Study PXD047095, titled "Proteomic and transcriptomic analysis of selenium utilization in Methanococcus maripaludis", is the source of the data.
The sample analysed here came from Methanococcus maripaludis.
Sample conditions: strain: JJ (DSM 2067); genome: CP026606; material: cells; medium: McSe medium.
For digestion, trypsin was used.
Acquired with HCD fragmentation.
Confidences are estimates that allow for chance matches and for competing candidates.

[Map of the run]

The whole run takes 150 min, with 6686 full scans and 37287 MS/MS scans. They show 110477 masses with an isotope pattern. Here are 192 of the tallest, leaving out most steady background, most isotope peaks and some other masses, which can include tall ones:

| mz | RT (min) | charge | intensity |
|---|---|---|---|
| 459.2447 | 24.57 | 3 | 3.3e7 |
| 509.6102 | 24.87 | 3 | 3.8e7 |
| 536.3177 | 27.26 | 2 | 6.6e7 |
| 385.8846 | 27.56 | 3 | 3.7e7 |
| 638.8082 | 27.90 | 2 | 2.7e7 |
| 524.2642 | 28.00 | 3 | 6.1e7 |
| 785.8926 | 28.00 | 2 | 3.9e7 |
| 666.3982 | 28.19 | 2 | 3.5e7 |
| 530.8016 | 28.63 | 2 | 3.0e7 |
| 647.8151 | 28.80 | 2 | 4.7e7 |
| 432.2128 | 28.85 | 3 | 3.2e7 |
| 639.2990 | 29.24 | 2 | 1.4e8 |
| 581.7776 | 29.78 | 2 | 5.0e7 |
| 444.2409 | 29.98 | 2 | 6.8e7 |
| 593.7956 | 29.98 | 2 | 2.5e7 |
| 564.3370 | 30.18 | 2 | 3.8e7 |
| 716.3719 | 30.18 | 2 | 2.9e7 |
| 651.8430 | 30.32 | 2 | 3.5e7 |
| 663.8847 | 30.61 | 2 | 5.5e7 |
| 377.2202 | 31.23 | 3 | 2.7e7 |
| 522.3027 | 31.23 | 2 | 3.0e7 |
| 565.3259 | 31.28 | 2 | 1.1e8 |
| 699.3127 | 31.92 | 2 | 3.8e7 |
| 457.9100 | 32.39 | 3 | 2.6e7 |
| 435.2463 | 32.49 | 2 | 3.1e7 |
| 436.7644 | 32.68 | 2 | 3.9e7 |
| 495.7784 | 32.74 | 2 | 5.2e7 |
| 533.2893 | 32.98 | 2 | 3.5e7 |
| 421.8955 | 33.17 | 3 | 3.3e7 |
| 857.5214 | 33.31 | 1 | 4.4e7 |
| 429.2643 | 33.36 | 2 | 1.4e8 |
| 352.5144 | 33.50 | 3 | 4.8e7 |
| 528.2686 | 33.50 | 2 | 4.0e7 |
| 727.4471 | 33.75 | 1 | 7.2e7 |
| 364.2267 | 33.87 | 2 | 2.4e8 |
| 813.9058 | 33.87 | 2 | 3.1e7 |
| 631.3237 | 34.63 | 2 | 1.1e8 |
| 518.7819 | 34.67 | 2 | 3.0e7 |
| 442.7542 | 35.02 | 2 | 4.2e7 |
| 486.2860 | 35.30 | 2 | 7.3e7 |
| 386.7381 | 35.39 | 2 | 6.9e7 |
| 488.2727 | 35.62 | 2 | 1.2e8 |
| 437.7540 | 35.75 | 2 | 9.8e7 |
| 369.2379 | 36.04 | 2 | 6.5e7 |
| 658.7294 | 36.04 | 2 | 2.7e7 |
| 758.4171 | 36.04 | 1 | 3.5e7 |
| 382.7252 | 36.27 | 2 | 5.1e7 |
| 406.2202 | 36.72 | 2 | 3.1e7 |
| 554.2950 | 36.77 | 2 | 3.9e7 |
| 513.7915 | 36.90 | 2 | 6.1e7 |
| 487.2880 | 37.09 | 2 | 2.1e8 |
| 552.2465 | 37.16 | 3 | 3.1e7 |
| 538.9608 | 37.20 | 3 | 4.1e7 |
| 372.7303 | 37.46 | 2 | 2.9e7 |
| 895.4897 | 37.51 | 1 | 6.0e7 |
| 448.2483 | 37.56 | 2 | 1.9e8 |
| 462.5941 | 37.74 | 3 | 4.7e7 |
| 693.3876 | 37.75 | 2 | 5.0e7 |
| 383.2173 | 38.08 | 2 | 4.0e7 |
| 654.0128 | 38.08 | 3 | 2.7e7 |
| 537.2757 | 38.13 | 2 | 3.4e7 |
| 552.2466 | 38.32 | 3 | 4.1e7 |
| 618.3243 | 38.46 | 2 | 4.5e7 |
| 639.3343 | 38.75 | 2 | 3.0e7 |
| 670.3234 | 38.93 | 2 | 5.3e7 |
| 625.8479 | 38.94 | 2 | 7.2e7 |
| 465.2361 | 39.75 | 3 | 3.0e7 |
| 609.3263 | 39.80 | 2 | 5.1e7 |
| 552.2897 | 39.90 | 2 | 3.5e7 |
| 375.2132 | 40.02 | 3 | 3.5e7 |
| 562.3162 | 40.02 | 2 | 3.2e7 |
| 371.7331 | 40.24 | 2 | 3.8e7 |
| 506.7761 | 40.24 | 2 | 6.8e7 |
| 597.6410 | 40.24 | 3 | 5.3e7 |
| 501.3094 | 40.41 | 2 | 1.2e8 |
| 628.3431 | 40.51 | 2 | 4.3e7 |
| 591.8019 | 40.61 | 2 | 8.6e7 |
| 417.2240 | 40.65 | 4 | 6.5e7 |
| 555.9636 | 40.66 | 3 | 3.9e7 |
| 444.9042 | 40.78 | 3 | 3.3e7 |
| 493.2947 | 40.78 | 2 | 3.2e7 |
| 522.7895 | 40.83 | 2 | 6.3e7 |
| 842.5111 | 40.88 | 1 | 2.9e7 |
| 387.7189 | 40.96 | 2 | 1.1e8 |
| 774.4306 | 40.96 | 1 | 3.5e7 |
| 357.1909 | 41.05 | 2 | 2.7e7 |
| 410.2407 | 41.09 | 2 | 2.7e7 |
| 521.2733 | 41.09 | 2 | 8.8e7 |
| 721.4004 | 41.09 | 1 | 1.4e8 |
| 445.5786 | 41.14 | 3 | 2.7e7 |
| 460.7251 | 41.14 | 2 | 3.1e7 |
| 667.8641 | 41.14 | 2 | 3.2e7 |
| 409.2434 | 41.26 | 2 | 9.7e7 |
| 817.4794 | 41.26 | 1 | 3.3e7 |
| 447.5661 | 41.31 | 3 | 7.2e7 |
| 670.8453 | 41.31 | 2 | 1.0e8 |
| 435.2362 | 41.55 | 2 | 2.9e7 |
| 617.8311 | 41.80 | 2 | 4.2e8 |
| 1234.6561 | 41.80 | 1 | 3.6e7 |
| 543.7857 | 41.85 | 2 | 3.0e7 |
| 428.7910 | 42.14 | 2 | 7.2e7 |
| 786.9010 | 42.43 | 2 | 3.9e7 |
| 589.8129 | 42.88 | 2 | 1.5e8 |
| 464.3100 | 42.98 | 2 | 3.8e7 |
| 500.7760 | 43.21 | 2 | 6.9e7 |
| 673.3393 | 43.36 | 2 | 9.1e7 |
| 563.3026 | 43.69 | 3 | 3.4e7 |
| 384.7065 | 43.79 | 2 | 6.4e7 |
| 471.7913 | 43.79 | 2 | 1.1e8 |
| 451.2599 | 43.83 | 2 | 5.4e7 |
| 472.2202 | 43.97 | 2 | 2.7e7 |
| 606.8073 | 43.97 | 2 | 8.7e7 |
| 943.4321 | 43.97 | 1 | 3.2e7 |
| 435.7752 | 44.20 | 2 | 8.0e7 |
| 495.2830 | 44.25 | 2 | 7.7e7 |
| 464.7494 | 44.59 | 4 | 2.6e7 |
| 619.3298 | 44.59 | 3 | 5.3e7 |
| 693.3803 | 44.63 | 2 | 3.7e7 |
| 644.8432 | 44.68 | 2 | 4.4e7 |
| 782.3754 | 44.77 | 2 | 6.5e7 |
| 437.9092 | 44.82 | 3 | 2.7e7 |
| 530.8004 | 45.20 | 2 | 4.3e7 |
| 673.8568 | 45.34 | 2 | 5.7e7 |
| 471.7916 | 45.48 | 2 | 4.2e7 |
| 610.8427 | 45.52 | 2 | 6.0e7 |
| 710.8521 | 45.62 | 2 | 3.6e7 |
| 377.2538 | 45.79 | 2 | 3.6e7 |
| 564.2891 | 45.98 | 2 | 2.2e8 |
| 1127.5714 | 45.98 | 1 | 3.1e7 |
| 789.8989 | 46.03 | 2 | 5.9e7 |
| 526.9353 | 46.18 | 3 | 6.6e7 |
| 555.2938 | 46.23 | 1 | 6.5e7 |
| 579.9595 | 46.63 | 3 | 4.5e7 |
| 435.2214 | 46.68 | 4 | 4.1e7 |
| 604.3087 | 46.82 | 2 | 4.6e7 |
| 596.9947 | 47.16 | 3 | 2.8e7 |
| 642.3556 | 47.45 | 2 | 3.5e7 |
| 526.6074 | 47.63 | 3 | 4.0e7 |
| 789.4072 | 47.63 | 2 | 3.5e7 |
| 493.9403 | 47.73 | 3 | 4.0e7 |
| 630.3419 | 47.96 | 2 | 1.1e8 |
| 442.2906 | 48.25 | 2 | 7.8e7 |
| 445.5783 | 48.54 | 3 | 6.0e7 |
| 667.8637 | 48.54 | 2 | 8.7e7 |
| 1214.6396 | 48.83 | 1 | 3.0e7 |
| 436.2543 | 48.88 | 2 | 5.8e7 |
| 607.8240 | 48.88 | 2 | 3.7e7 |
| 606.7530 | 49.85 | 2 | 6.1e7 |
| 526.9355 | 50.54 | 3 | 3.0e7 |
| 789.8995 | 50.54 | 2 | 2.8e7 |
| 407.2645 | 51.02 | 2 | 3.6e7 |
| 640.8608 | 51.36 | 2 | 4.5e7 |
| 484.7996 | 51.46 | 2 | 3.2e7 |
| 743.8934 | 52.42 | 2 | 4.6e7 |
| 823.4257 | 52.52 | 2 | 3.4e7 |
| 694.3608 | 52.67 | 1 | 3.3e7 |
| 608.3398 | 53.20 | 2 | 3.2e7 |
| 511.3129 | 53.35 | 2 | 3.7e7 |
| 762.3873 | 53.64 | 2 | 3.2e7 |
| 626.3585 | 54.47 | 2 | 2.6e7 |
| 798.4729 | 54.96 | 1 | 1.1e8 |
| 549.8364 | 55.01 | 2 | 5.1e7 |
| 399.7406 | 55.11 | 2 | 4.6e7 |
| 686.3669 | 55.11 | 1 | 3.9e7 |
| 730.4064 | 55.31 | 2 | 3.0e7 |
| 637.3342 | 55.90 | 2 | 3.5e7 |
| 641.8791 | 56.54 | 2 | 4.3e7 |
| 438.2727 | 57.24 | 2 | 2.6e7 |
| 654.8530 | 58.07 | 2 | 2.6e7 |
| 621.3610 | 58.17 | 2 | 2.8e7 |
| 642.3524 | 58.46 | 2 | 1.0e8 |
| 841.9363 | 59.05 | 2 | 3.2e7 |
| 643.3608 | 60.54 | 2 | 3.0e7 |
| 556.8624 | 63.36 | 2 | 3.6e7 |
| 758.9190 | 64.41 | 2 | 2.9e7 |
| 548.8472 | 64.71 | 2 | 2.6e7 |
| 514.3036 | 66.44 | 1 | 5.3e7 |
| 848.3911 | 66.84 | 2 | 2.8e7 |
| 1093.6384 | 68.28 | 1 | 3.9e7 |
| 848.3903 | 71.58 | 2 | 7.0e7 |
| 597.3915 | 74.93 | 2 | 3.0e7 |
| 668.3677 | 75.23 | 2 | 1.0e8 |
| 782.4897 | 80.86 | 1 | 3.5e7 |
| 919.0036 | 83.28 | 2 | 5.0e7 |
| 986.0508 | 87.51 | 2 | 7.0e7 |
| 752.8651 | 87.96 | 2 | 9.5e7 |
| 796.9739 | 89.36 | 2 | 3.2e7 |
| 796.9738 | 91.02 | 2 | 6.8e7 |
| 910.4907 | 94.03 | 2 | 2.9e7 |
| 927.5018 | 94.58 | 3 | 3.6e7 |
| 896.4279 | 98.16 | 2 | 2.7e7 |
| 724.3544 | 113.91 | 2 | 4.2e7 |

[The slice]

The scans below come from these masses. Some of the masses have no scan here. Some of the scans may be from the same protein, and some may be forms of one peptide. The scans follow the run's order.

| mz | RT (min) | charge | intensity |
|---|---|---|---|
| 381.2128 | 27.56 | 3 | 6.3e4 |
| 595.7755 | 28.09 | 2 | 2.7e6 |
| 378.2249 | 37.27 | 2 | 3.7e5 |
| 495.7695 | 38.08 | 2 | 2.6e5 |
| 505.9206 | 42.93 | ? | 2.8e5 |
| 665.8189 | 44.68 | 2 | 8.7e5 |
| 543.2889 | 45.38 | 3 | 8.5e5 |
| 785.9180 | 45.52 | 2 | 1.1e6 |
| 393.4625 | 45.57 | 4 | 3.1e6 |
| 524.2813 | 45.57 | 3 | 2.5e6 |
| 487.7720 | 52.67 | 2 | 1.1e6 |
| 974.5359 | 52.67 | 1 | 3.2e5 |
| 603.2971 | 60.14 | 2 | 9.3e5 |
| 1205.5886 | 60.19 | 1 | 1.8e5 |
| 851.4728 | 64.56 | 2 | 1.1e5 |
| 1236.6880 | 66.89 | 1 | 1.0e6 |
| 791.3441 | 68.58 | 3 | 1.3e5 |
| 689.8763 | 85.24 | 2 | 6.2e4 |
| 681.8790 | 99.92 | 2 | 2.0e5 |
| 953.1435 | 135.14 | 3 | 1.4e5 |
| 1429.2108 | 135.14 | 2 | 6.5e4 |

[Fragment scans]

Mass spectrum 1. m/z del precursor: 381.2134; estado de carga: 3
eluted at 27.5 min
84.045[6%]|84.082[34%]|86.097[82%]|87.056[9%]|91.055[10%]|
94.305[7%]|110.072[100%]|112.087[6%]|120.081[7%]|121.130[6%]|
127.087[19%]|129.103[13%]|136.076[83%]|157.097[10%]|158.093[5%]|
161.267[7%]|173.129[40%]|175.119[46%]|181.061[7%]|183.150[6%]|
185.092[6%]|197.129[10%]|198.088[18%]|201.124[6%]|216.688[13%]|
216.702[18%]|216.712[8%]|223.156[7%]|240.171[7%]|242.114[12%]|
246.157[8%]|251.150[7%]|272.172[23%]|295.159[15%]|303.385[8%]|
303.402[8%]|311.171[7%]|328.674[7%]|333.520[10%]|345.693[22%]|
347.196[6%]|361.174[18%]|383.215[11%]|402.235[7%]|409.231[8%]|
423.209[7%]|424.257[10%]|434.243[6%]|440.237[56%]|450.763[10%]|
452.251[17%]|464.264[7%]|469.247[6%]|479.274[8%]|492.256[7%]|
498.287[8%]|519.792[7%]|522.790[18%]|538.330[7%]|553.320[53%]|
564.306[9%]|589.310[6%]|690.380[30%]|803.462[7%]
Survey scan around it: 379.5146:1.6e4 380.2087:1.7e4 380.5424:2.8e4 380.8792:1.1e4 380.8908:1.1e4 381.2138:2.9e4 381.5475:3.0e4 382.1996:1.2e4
Fragment assignments: 175.119 is y1 +R | 246.157 is y2 +A | 383.215 is y3 +H | 440.237 is y4 +G | 553.320 is y5 +I | 690.380 is y6 +H | 345.693 is y6++ | 803.462 is y7 +L | 402.235 is y7++ | 450.763 is y8++ +P | 479.274 is y9++ +G | 522.790 is y10++ +S | 185.092 is b2 +PS | 242.114 is b3 +G | 452.251 is b5 +PL | 589.310 is b6 +H | 295.159 is b6++ | 158.093 is y1-NH3 | 423.209 is y4-NH3 | 434.243 is b5-H2O | 157.097 is a2 | 424.257 is a5 | 223.156 is int. LH-CO | 251.150 is int. LH | 86.097 is immonium L/I | 110.072 is immonium H | 112.087 is immonium R-NH3
Rank 1: PSGPLHIGHAR (prob. 0.99)

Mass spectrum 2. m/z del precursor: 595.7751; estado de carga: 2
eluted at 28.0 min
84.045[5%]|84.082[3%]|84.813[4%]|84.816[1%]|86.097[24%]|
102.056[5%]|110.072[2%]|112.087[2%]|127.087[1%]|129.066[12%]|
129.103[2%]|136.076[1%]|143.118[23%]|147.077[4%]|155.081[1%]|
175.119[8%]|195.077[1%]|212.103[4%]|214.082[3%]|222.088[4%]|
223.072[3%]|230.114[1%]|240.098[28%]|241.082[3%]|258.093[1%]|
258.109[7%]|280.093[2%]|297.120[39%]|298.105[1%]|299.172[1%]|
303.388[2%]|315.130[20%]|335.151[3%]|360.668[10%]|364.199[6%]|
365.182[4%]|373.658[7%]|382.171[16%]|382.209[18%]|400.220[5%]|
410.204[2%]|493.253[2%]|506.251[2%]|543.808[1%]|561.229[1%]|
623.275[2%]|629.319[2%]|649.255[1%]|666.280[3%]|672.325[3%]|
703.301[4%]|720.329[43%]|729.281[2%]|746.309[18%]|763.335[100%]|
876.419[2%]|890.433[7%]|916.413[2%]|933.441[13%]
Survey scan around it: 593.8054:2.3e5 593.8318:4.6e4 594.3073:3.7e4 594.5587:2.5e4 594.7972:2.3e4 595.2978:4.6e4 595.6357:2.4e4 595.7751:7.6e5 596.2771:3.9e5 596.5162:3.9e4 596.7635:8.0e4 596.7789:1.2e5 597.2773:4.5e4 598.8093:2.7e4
Fragment assignments: 175.119 is y1 +R | 335.151 is y2 +C(+57.02) | 506.251 is y3 +K(+43.01) | 666.280 is y4 +C(+57.02) | 763.335 is y5 +P | 382.171 is y5++ | 876.419 is y6 +L | 933.441 is y7 +G | 258.109 is b2 +EQ | 315.130 is b3 +G | 649.255 is y4-NH3 | 746.309 is y5-NH3 | 373.658 is y5-NH3++ | 916.413 is y7-NH3 | 240.098 is b2-H2O | 241.082 is b2-NH3 | 297.120 is b3-H2O | 298.105 is b3-NH3 | 410.204 is b4-H2O | 102.056 is a1 | 230.114 is a2 | 258.093 is int. PC(+57.02) | 299.172 is int. QGL | 84.045 is immonium E-H2O | 86.097 is immonium L/I | 112.087 is immonium R-NH3
Rank 1: EQGLPC(+57.02)K(+43.01)C(+57.02)R (prob. 0.45) / EQGIPC(+57.02)K(+43.01)C(+57.02)R (prob. 0.45)

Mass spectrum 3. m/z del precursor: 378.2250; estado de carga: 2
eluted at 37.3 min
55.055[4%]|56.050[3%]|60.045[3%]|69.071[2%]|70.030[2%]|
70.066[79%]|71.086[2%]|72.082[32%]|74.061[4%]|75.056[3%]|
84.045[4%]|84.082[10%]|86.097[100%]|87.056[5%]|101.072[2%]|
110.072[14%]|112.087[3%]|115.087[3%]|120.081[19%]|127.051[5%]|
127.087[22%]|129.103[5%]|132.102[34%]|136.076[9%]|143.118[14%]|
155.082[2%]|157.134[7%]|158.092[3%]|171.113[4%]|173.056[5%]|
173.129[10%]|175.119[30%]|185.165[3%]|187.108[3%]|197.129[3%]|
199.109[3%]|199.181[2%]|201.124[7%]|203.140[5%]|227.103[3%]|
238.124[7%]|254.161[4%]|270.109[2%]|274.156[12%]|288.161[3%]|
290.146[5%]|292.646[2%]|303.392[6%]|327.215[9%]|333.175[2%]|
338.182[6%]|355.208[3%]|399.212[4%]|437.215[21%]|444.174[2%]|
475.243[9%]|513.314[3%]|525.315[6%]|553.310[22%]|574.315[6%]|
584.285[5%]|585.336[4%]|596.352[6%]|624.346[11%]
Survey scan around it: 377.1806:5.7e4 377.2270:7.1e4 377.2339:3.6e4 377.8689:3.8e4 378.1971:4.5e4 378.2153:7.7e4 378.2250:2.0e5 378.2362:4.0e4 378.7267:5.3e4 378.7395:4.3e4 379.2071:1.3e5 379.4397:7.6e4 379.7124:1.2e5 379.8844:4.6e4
Fragment assignments: 132.102 is y1 +L | 203.140 is y2 +A | 585.336 is y5 +RPE | 171.113 is b2 +GI | 327.215 is b3 +R | 553.310 is b5 +PE | 624.346 is b6 +A | 143.118 is a2 | 525.315 is a5 | 596.352 is a6 | 199.109 is int. PE-CO | 227.103 is int. PE | 254.161 is int. RP | 70.066 is immonium P | 84.045 is immonium E-H2O | 86.097 is immonium L/I | 112.087 is immonium R-NH3
Rank 1: GIRPEAL (prob. 0.80)

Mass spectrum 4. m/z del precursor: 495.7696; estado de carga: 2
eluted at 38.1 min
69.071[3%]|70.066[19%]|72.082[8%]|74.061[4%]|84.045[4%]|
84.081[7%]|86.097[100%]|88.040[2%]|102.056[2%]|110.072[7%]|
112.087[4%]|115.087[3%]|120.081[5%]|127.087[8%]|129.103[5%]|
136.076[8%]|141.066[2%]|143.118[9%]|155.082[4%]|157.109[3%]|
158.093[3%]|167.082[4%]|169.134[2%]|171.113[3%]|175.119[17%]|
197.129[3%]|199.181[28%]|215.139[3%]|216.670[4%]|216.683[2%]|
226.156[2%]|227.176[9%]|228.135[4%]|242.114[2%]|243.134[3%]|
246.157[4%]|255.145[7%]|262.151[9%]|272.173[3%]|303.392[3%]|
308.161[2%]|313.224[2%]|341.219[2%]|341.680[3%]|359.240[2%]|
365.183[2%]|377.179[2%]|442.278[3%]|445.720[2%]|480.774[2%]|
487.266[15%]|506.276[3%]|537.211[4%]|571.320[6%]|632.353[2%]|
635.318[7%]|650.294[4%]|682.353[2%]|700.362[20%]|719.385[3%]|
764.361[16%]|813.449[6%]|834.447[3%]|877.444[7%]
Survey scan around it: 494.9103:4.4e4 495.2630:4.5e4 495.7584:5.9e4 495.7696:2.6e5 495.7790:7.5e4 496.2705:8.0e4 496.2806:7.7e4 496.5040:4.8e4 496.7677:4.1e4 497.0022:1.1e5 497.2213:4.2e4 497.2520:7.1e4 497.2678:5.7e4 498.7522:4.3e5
Fragment assignments: 175.119 is y1 +R | 246.157 is y2 +A | 359.240 is y3 +I | 506.276 is y4 +M(+15.99) | 635.318 is y5 +E | 764.361 is y6 +E | 877.444 is y7 +L | 227.176 is b2 +IL | 157.109 is y1-H2O | 158.093 is y1-NH3 | 442.278 is y4-CH4SO | 571.320 is y5-CH4SO | 700.362 is y6-CH4SO | 813.449 is y7-CH4SO | 199.181 is a2 | 215.139 is int. LE-CO | 243.134 is int. LE | 84.045 is immonium E-H2O | 86.097 is immonium L/I | 102.056 is immonium E | 112.087 is immonium R-NH3
Rank 1: ILEEM(+15.99)IAR (prob. 0.99)

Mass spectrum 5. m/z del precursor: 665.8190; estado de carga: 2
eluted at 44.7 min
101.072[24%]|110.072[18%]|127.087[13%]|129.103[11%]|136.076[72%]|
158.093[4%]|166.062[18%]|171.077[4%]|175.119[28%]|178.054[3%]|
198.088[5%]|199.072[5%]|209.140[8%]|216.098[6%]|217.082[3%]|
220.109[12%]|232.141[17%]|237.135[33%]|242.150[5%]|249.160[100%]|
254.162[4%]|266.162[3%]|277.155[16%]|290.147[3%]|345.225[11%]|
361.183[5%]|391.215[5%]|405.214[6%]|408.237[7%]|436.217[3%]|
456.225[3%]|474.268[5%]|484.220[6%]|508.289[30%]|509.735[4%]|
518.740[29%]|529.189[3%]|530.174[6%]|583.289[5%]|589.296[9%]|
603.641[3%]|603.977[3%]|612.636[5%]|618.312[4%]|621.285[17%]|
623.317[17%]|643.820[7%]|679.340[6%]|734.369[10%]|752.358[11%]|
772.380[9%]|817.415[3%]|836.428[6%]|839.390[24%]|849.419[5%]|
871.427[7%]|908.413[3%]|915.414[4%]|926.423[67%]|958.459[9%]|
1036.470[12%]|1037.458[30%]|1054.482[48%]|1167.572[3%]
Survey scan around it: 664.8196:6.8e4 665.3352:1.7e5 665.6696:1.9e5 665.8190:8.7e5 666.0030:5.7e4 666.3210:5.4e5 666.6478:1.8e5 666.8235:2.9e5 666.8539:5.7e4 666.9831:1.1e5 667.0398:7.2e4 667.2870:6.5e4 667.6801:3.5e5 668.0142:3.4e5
Fragment assignments: 175.119 is y1 +R | 232.141 is y2 +G | 345.225 is y3 +L | 508.289 is y4 +Y | 623.317 is y5 +D | 752.358 is y6 +E | 839.390 is y7 +S | 926.423 is y8 +S | 1054.482 is y9 +Q | 1167.572 is y10 +I | 277.155 is b2 +YI | 405.214 is b3 +Q | 158.093 is y1-NH3 | 908.413 is y8-H2O | 1036.470 is y9-H2O | 1037.458 is y9-NH3 | 518.740 is y9-H2O++ | 249.160 is a2 | 198.088 is int. QS-H2O | 199.072 is int. SE-H2O | 216.098 is int. QS | 217.082 is int. SE | 242.150 is int. IQ | 101.072 is immonium Q | 136.076 is immonium Y
Rank 1: YIQSSEDYLGR (prob. 0.99)

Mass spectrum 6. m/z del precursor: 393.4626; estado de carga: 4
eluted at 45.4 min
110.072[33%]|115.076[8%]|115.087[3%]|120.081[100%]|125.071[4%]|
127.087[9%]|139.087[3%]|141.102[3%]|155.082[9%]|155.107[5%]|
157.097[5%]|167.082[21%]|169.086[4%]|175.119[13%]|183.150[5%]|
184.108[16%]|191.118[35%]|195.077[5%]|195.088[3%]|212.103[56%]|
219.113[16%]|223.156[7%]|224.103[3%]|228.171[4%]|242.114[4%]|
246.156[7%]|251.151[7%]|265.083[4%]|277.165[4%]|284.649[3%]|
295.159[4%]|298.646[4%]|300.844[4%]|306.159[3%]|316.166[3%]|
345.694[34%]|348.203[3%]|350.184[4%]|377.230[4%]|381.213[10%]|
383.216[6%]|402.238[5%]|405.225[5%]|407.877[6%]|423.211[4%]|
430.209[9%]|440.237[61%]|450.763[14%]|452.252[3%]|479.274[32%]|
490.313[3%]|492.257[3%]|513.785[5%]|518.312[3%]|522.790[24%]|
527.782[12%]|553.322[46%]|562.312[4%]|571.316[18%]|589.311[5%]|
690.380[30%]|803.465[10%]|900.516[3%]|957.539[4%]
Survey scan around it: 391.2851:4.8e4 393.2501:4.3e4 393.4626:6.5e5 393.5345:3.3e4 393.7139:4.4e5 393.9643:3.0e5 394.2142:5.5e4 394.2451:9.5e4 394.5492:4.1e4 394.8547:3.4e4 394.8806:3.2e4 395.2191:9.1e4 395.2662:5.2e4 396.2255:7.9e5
Against scan 1, this peptide measures about 429.20 Da heavier. The peaks in common include scan 1's y5, y6, y6++, y7, y7++, y8++, y9++ and y10++.
Fragment assignments: 175.119 is y1 +R | 246.156 is y2 +A | 383.216 is y3 +H | 440.237 is y4 +G | 553.322 is y5 +I | 277.165 is y5++ | 690.380 is y6 +H | 345.694 is y6++ | 803.465 is y7 +L | 402.238 is y7++ | 900.516 is y8 +P | 450.763 is y8++ | 300.844 is y8+++ | 957.539 is y9 +G | 479.274 is y9++ | 522.790 is y10++ +S | 571.316 is y11++ +P | 381.213 is y11+++ | 219.113 is b2 +FA | 316.166 is b3 +P | 430.209 is b4 +N | 423.211 is y4-NH3 | 513.785 is y10-H2O++ | 562.312 is y11-H2O++ | 191.118 is a2 | 127.087 is int. GP-CO | 155.082 is int. GP | 184.108 is int. PN-CO | 195.088 is int. GH | 212.103 is int. PN | 223.156 is int. LH-CO | 224.103 is int. PSG-H2O | 242.114 is int. PSG | 251.151 is int. LH | 348.203 is int. PLH | 405.225 is int. GPLH | 452.252 is int. PSGPL | 518.312 is int. PLHIG | 589.311 is int. PSGPLH | 110.072 is immonium H | 120.081 is immonium F
Rank 1: FAPNPSGPLHIGHAR (prob. 0.99)

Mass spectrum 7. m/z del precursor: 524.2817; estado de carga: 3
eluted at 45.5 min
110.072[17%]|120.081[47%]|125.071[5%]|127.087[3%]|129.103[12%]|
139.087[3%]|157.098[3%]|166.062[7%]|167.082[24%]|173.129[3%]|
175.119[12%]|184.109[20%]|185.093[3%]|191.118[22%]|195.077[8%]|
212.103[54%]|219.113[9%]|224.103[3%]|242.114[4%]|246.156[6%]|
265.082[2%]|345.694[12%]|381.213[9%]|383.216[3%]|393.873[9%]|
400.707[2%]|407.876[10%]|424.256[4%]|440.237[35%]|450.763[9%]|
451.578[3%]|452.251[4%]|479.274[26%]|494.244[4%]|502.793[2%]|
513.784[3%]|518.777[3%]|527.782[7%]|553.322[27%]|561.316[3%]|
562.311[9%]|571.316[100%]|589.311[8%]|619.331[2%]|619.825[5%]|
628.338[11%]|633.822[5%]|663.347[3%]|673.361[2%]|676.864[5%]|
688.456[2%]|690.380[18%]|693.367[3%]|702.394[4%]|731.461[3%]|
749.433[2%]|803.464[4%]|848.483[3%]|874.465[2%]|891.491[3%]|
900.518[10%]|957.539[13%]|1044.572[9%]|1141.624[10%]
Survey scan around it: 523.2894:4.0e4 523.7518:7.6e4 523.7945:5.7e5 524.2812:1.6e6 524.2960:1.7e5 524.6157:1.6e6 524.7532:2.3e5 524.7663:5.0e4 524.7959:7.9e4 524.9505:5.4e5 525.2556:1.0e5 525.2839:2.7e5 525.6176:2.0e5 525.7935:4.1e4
The same neutral mass as scan 6, at another charge and at about the same time. Recurring here: that scan's y6, y6++, y7, y8, y8++, y9, y9++ and y11++.
Fragment assignments: 175.119 is y1 +R | 246.156 is y2 +A | 383.216 is y3 +H | 440.237 is y4 +G | 553.322 is y5 +I | 690.380 is y6 +H | 345.694 is y6++ | 803.464 is y7 +L | 900.518 is y8 +P | 450.763 is y8++ | 957.539 is y9 +G | 479.274 is y9++ | 1044.572 is y10 +S | 1141.624 is y11 +P | 571.316 is y11++ | 628.338 is y12++ +N | 676.864 is y13++ +P | 451.578 is y13+++ | 219.113 is b2 +FA | 663.347 is b13++ | 673.361 is y6-NH3 | 513.784 is y10-H2O++ | 562.311 is y11-H2O++ | 619.331 is y12-H2O++ | 619.825 is y12-NH3++ | 191.118 is a2 | 157.098 is int. PS-CO | 167.082 is int. PS-H2O | 184.109 is int. PN-CO | 185.093 is int. PS | 212.103 is int. PN | 224.103 is int. PSG-H2O | 242.114 is int. PSG | 452.251 is int. PSGPL | 589.311 is int. PSGPLH | 110.072 is immonium H | 120.081 is immonium F
Rank 1: FAPNPSGPLHIGHAR (prob. 0.99)

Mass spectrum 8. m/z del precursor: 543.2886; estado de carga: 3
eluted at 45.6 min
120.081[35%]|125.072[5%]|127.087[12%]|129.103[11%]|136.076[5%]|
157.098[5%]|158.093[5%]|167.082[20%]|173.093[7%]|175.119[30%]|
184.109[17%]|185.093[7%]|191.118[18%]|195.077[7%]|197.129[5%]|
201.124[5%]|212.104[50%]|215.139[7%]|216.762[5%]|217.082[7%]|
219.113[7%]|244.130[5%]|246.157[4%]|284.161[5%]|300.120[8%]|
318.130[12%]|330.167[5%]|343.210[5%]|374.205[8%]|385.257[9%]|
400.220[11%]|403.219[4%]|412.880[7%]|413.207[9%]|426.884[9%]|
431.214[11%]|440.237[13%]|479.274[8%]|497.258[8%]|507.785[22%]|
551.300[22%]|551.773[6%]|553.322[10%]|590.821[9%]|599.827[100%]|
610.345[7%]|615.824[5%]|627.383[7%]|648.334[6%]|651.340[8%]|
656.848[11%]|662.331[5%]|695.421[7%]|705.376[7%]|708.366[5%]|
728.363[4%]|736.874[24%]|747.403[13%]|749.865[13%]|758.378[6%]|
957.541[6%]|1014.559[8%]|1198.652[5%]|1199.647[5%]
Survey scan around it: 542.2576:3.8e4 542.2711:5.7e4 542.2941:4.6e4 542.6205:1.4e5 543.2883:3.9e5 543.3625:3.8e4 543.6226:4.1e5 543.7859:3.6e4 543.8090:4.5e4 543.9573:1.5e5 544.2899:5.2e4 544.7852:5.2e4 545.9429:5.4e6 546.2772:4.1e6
Compared with scan 7, the neutral mass is about 57.02 Da heavier. The peaks in common include scan 7's b2, y1 and y2. Moved by the same mass, divided by the ion's charge: that scan's y3 to 440.237, y4 to 497.258, y5 to 610.345, y6 to 747.403, y6++ to 374.205.
Fragment assignments: 175.119 is y1 +R | 246.157 is y2 +A | 440.237 is y3 +H(+57.02) | 497.258 is y4 +G | 610.345 is y5 +I | 747.403 is y6 +H | 374.205 is y6++ | 957.541 is y8 +PL | 479.274 is y8++ | 1014.559 is y9 +G | 507.785 is y9++ | 551.300 is y10++ +S | 1198.652 is y11 +P | 599.827 is y11++ | 656.848 is y12++ +N | 705.376 is y13++ +P | 219.113 is b2 +FA | 158.093 is y1-NH3 | 590.821 is y11-H2O++ | 648.334 is y12-NH3++ | 191.118 is a2 | 157.098 is int. PS-CO | 167.082 is int. PS-H2O | 184.109 is int. PN-CO | 185.093 is int. PS | 212.104 is int. PN | 120.081 is immonium F | 1199.647 is y11 isotope
Rank 1: FAPNPSGPLHIGH(+57.02)AR (prob. 0.55) / FAPNPSGPLH(+57.02)IGHAR (prob. 0.15)

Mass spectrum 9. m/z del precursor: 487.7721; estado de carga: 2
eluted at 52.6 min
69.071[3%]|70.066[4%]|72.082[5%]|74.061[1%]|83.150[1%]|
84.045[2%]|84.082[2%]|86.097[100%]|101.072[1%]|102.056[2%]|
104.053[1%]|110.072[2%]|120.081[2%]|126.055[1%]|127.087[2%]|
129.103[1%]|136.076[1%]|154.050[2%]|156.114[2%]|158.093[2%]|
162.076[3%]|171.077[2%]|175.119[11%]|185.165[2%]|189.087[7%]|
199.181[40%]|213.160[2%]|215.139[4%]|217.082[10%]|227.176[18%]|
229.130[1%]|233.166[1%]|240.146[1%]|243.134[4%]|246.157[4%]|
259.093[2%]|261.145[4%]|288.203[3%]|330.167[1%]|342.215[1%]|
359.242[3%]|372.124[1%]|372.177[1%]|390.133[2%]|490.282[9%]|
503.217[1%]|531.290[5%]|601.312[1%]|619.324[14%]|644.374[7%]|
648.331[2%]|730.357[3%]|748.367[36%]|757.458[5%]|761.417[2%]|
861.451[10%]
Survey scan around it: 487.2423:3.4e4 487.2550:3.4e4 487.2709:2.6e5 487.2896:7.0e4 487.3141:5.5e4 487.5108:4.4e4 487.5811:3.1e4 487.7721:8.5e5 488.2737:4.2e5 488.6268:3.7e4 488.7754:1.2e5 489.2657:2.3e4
Relative to scan 4, the neutral mass is about 16.00 Da lighter. The peaks in common include scan 4's b2, y1, y2 and y3. Shifted by that mass: scan 4's y4 to 490.282, y5 to 619.324, y6 to 748.367, y7 to 861.451.
Fragment assignments: 175.119 is y1 +R | 246.157 is y2 +A | 359.242 is y3 +I | 490.282 is y4 +M | 619.324 is y5 +E | 748.367 is y6 +E | 861.451 is y7 +L | 227.176 is b2 +IL | 158.093 is y1-NH3 | 229.130 is y2-NH3 | 342.215 is y3-NH3 | 601.312 is y5-H2O | 730.357 is y6-H2O | 199.181 is a2 | 215.139 is int. LE-CO | 243.134 is int. LE | 259.093 is int. EE | 372.124 is int. EEM-H2O | 372.177 is int. LEE | 390.133 is int. EEM | 503.217 is int. LEEM | 84.045 is immonium E-H2O | 86.097 is immonium L/I | 102.056 is immonium E | 104.053 is immonium M
Rank 1: ILEEMIAR (prob. 0.99)

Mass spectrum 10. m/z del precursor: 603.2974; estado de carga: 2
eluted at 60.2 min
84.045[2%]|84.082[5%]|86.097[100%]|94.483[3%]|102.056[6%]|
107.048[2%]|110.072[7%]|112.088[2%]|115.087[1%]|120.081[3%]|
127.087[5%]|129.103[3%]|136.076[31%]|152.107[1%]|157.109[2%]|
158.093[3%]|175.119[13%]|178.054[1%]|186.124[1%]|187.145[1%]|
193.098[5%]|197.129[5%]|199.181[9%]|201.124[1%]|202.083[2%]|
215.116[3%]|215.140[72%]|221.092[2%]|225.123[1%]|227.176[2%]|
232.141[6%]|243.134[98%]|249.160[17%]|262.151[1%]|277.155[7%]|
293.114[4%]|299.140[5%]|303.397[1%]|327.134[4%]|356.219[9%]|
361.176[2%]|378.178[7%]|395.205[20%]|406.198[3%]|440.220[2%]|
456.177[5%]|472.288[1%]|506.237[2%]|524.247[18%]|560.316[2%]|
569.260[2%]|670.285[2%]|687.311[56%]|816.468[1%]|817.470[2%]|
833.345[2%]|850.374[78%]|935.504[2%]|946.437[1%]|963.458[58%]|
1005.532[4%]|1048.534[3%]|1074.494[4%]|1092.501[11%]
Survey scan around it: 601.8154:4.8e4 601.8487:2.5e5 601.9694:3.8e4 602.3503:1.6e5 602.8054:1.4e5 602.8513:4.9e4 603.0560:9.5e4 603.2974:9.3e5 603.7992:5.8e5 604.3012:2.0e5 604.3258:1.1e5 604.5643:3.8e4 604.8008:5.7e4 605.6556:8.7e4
Fragment assignments: 175.119 is y1 +R | 232.141 is y2 +G | 395.205 is y3 +Y | 524.247 is y4 +E | 687.311 is y5 +Y | 850.374 is y6 +Y | 963.458 is y7 +I | 1092.501 is y8 +E | 243.134 is b2 +LE | 356.219 is b3 +I | 157.109 is y1-H2O | 158.093 is y1-NH3 | 215.116 is y2-NH3 | 378.178 is y3-NH3 | 506.237 is y4-H2O | 670.285 is y5-NH3 | 833.345 is y6-NH3 | 946.437 is y7-NH3 | 1074.494 is y8-H2O | 225.123 is b2-H2O | 215.140 is a2 | 193.098 is int. YG-CO | 221.092 is int. YG | 249.160 is int. IY-CO | 277.155 is int. IY | 293.114 is int. YE | 299.140 is int. YY-CO | 327.134 is int. YY | 406.198 is int. EIY | 440.220 is int. IYY | 456.177 is int. YYE | 569.260 is int. EIYY | 84.045 is immonium E-H2O | 86.097 is immonium L/I | 102.056 is immonium E | 112.088 is immonium R-NH3 | 136.076 is immonium Y
Rank 1: LEIYYEYGR (prob. 0.99)

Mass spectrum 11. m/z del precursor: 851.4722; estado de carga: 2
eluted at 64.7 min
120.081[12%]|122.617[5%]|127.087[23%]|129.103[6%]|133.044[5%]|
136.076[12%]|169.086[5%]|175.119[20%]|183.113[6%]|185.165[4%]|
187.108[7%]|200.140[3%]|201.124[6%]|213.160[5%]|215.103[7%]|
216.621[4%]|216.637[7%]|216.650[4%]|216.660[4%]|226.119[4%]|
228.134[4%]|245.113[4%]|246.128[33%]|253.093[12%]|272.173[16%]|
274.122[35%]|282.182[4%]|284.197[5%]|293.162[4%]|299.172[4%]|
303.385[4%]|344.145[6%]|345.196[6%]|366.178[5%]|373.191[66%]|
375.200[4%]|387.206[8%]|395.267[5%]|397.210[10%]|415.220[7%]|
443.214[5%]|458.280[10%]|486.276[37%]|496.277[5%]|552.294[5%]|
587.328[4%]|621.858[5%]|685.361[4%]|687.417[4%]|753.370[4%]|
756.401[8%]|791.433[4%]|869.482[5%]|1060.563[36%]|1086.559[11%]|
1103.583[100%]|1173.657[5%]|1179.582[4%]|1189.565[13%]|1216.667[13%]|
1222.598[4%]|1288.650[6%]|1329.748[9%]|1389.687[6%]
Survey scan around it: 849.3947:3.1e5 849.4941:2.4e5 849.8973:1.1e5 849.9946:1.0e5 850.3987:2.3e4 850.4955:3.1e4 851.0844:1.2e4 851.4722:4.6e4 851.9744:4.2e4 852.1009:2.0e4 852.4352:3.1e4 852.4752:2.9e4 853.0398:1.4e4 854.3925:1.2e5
Fragment assignments: 175.119 is y1 +R | 791.433 is y7 | 1103.583 is y10 +PQS | 552.294 is y10++ | 1216.667 is y11 +I | 1329.748 is y12 +I | 274.122 is b2 +C(+57.02)I | 373.191 is b3 +V | 486.276 is b4 +I | 587.328 is y5-H2O | 1086.559 is y10-NH3 | 133.044 is a1 | 246.128 is a2 | 345.196 is a3 | 458.280 is a4 | 183.113 is int. VT-H2O | 185.165 is int. IV-CO | 187.108 is int. SV | 201.124 is int. VT | 213.160 is int. IV | 226.119 is int. PQ
Rank 1: C(+57.02)IVIIPQSSVTGK(+43.01)TR (prob. 0.35)

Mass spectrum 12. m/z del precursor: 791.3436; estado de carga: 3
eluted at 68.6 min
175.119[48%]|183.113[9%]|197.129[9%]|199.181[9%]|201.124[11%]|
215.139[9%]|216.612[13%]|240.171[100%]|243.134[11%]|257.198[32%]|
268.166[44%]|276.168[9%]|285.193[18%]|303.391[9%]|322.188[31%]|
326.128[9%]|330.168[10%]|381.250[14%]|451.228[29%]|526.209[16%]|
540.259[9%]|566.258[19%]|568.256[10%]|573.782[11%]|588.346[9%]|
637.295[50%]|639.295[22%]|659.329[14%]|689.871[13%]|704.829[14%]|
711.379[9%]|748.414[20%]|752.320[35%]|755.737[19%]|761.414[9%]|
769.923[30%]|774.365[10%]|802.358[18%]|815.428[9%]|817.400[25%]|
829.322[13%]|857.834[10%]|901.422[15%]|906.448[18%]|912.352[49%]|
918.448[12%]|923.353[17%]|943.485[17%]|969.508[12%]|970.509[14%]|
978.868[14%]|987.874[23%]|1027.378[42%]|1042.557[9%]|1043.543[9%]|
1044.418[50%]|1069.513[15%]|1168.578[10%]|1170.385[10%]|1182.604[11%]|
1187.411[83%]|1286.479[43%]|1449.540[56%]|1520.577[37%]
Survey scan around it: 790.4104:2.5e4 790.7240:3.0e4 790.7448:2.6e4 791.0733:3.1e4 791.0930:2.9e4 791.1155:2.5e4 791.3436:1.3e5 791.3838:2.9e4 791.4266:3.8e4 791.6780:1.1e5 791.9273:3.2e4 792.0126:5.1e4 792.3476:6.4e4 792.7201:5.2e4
Fragment assignments: 175.119 is y1 +R | 322.188 is y2 +F | 451.228 is y3 +E | 566.258 is y4 +D | 637.295 is y5 +A | 752.320 is y6 +D | 912.352 is y7 +C(+57.02) | 1027.378 is y8 +D | 1187.411 is y9 +C(+57.02) | 1286.479 is y10 +V | 1449.540 is y11 +Y | 1520.577 is y12 +A | 829.322 is y13++ +H | 857.834 is y14++ +G | 923.353 is y15++ +M | 987.874 is y16++ +E | 1044.418 is y17++ +I | 285.193 is b2 +K(+43.01)L | 1170.385 is y9-NH3 | 978.868 is y16-H2O++ | 268.166 is b2-NH3 | 381.250 is b3-NH3 | 906.448 is b8-NH3 | 1069.513 is b9-NH3 | 1168.578 is b10-NH3 | 257.198 is a2 | 215.139 is int. IE-CO | 243.134 is int. IE | 326.128 is int. MGH
Rank 1: K(+43.01)LIEMGHAYVC(+57.02)DC(+57.02)DADEFR (prob. 0.60) / (+43.01)-KLIEMGHAYVC(+57.02)DC(+57.02)DADEFR (prob. 0.30)

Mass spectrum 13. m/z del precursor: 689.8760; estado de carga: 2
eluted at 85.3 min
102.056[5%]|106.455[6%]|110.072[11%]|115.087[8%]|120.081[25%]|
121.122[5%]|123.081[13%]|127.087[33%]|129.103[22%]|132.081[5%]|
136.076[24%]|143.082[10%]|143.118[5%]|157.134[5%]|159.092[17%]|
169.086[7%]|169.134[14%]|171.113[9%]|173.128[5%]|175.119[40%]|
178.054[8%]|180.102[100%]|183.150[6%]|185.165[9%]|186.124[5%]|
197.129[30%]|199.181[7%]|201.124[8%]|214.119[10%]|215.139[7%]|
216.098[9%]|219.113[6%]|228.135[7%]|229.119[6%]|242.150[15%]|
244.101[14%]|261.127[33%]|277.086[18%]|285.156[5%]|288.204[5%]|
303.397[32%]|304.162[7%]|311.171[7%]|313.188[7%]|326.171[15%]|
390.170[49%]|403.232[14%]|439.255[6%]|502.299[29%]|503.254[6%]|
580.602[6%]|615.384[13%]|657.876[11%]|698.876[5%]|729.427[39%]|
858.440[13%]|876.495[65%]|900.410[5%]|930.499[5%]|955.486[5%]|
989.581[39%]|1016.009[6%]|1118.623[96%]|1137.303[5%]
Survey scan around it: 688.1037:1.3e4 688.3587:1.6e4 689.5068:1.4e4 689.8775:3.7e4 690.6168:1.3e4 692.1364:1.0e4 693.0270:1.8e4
Fragment assignments: 175.119 is y1 +R | 304.162 is y2 +E | 403.232 is y3 +V | 502.299 is y4 +V | 615.384 is y5 +I | 729.427 is y6 +N | 876.495 is y7 +F | 989.581 is y8 +L | 1118.623 is y9 +E | 261.127 is b2 +LM(+15.99) | 390.170 is b3 +E | 503.254 is b4 +L | 197.129 is b2-CH4SO | 326.171 is b3-CH4SO | 439.255 is b4-CH4SO | 657.876 is prec-CH4SO++ | 201.124 is int. VE-CO | 228.135 is int. NI | 229.119 is int. VE | 277.086 is int. M(+15.99)E | 102.056 is immonium E | 120.081 is immonium F
Rank 1: LM(+15.99)ELFNIVVER (prob. 0.99)

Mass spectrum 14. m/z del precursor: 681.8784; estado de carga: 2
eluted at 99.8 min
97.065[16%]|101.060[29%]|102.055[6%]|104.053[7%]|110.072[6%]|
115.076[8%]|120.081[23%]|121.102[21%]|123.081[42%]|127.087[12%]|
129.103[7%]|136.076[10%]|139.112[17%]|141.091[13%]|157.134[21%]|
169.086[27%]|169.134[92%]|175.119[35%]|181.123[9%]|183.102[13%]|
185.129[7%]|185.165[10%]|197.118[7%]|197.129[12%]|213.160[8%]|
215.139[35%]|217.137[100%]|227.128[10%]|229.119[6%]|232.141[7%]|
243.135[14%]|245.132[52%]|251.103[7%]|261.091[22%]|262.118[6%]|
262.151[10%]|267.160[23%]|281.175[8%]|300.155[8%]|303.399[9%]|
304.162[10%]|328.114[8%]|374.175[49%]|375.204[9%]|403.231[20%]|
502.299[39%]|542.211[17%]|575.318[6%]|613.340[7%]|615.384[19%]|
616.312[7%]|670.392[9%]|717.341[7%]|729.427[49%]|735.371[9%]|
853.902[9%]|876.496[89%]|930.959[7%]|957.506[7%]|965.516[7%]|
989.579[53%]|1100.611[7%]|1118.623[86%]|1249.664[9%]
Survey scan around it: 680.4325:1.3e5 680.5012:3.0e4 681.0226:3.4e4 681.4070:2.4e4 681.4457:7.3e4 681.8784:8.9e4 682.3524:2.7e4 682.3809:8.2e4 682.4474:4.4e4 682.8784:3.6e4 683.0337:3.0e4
Relative to scan 13, this peptide measures about 16.00 Da lighter. The peaks in common include scan 13's y2, y3, y4, y5, y6, y7, y8 and y9. Shifted by that mass: that scan's b2 to 245.132, b3 to 374.175.
Fragment assignments: 175.119 is y1 +R | 304.162 is y2 +E | 403.231 is y3 +V | 502.299 is y4 +V | 615.384 is y5 +I | 729.427 is y6 +N | 876.496 is y7 +F | 989.579 is y8 +L | 1118.623 is y9 +E | 1249.664 is y10 +M | 245.132 is b2 +LM | 374.175 is b3 +E | 1100.611 is y9-H2O | 616.312 is b5-H2O | 217.137 is a2 | 185.165 is int. IV-CO | 213.160 is int. IV | 215.139 is int. EL-CO | 229.119 is int. VE | 243.135 is int. EL | 261.091 is int. ME | 262.118 is int. FN | 375.204 is int. LFN | 102.055 is immonium E | 104.053 is immonium M | 120.081 is immonium F
Rank 1: LMELFNIVVER (prob. 0.99)

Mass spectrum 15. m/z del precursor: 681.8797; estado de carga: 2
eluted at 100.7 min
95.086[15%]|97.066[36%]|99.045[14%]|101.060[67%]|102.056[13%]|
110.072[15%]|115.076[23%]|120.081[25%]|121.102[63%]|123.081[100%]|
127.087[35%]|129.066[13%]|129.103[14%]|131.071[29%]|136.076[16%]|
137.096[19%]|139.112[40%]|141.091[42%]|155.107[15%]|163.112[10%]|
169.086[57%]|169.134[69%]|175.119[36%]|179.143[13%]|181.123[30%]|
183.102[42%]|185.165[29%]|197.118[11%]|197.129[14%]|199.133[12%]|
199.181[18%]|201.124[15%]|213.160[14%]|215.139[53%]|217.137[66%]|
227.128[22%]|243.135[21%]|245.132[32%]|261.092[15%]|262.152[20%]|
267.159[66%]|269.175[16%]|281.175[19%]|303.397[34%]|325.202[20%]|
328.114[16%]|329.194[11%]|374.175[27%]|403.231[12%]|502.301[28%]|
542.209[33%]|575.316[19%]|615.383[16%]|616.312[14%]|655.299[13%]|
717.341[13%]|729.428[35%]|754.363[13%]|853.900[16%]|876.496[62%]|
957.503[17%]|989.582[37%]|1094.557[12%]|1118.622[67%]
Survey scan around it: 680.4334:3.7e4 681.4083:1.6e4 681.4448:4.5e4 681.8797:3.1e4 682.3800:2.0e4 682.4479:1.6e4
Same precursor as scan 14. Recurring here: scan 14's y1, y3, y4, y5, y6, y7, y8 and y9.
Fragment assignments: 175.119 is y1 +R | 403.231 is y3 +VE | 502.301 is y4 +V | 615.383 is y5 +I | 729.428 is y6 +N | 876.496 is y7 +F | 989.582 is y8 +L | 1118.622 is y9 +E | 245.132 is b2 +LM | 374.175 is b3 +E | 616.312 is b5-H2O | 217.137 is a2 | 102.056 is immonium E | 120.081 is immonium F
Rank 1: LMELFNIVVER (prob. 0.99)

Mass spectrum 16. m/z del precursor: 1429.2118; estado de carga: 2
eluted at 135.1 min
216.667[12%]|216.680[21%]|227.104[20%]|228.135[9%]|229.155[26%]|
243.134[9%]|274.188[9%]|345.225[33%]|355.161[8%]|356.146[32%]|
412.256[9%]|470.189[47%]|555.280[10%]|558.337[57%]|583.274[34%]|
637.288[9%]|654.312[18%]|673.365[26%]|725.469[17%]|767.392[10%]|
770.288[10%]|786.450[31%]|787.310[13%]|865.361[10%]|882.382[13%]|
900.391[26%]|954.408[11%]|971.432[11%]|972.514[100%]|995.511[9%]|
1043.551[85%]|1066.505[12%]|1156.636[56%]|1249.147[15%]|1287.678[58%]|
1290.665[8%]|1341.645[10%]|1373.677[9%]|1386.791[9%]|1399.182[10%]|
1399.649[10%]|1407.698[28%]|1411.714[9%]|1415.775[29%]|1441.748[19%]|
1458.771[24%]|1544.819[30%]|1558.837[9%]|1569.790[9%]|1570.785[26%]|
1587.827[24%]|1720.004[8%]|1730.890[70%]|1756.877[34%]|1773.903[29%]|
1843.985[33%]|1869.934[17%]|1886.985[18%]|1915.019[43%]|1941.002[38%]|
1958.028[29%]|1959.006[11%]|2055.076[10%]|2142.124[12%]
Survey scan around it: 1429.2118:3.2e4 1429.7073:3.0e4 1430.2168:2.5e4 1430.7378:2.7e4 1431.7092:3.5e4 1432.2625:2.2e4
Fragment assignments: 274.188 is y2 +VR | 345.225 is y3 +A | 558.337 is y5 +NV | 673.365 is y6 +D | 786.450 is y7 +L | 972.514 is y9 +GE | 1043.551 is y10 +A | 1156.636 is y11 +L | 1287.678 is y12 +M | 1458.771 is y13 +K(+43.01) | 1587.827 is y14 +E | 1773.903 is y15 +W | 1886.985 is y16 +L | 1958.028 is y17 +A | 787.310 is b7 | 900.391 is b8 +I | 971.432 is b9 +A | 1399.649 is b12 +LWE | 1441.748 is y13-NH3 | 1570.785 is y14-NH3 | 1756.877 is y15-NH3 | 1941.002 is y17-NH3 | 770.288 is b7-NH3 | 882.382 is b8-H2O | 954.408 is b9-NH3 | 1066.505 is b10-H2O | 227.104 is int. PE | 228.135 is int. NI | 243.134 is int. EL | 356.146 is int. PEE | 412.256 is int. NIAL | 470.189 is int. PEEN | 583.274 is int. PEENI | 654.312 is int. PEENIA
Rank 1: DTTPEENIALWEK(+43.01)MLAGELDNVAVR (prob. 0.90)

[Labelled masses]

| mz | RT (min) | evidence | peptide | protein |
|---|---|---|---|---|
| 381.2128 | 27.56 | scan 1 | PSGPLHIGHAR | glnS |
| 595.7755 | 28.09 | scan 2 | EQGLPC(+57.02)K(+43.01)C(+57.02)R (I or L uncertain) | glnS |
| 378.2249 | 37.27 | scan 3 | GIRPEAL (uncertain) | glnS, if the peptide is right |
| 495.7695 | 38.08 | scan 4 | ILEEM(+15.99)IAR | Flagellar protein FlaI (A0A7J9NRD8) |
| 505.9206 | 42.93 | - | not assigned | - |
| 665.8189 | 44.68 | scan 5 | YIQSSEDYLGR | bcgIA |
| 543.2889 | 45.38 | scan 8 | FAPNPSGPLHIGH(+57.02)AR (uncertain) | glnS, if the peptide is right |
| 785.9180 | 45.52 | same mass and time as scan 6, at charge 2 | FAPNPSGPLHIGHAR | glnS |
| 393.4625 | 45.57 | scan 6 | FAPNPSGPLHIGHAR | glnS |
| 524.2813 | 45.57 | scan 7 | FAPNPSGPLHIGHAR | glnS |
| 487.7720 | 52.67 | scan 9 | ILEEMIAR | Flagellar protein FlaI (A0A7J9NRD8) |
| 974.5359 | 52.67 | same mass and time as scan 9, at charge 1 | ILEEMIAR | Flagellar protein FlaI (A0A7J9NRD8) |
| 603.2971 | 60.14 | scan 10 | LEIYYEYGR | glnS |
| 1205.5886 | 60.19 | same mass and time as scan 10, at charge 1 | LEIYYEYGR | glnS |
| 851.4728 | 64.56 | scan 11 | C(+57.02)IVIIPQSSVTGK(+43.01)TR (only a guess) | bcgIA, if the peptide is right |
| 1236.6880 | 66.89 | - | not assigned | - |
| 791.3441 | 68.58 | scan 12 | K(+43.01)LIEMGHAYVC(+57.02)DC(+57.02)DADEFR (site uncertain) | glnS |
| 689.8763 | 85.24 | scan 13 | LM(+15.99)ELFNIVVER | glnS |
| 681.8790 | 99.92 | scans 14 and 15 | LMELFNIVVER | glnS |
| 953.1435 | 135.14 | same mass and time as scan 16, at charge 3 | DTTPEENIALWEK(+43.01)MLAGELDNVAVR | glnS |
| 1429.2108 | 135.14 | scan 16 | DTTPEENIALWEK(+43.01)MLAGELDNVAVR | glnS |

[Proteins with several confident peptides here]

- Scans 1, 2, 6, 7, 10, 12, 13, 14, 15 and 16: 7 peptides of Glutamate--tRNA ligase (glnS, A0A2L1CD21). These scans cover residues 98-112, 169-196, 200-233 and 456-466 of its 555 residues. Scans 3 and 8 may belong here too.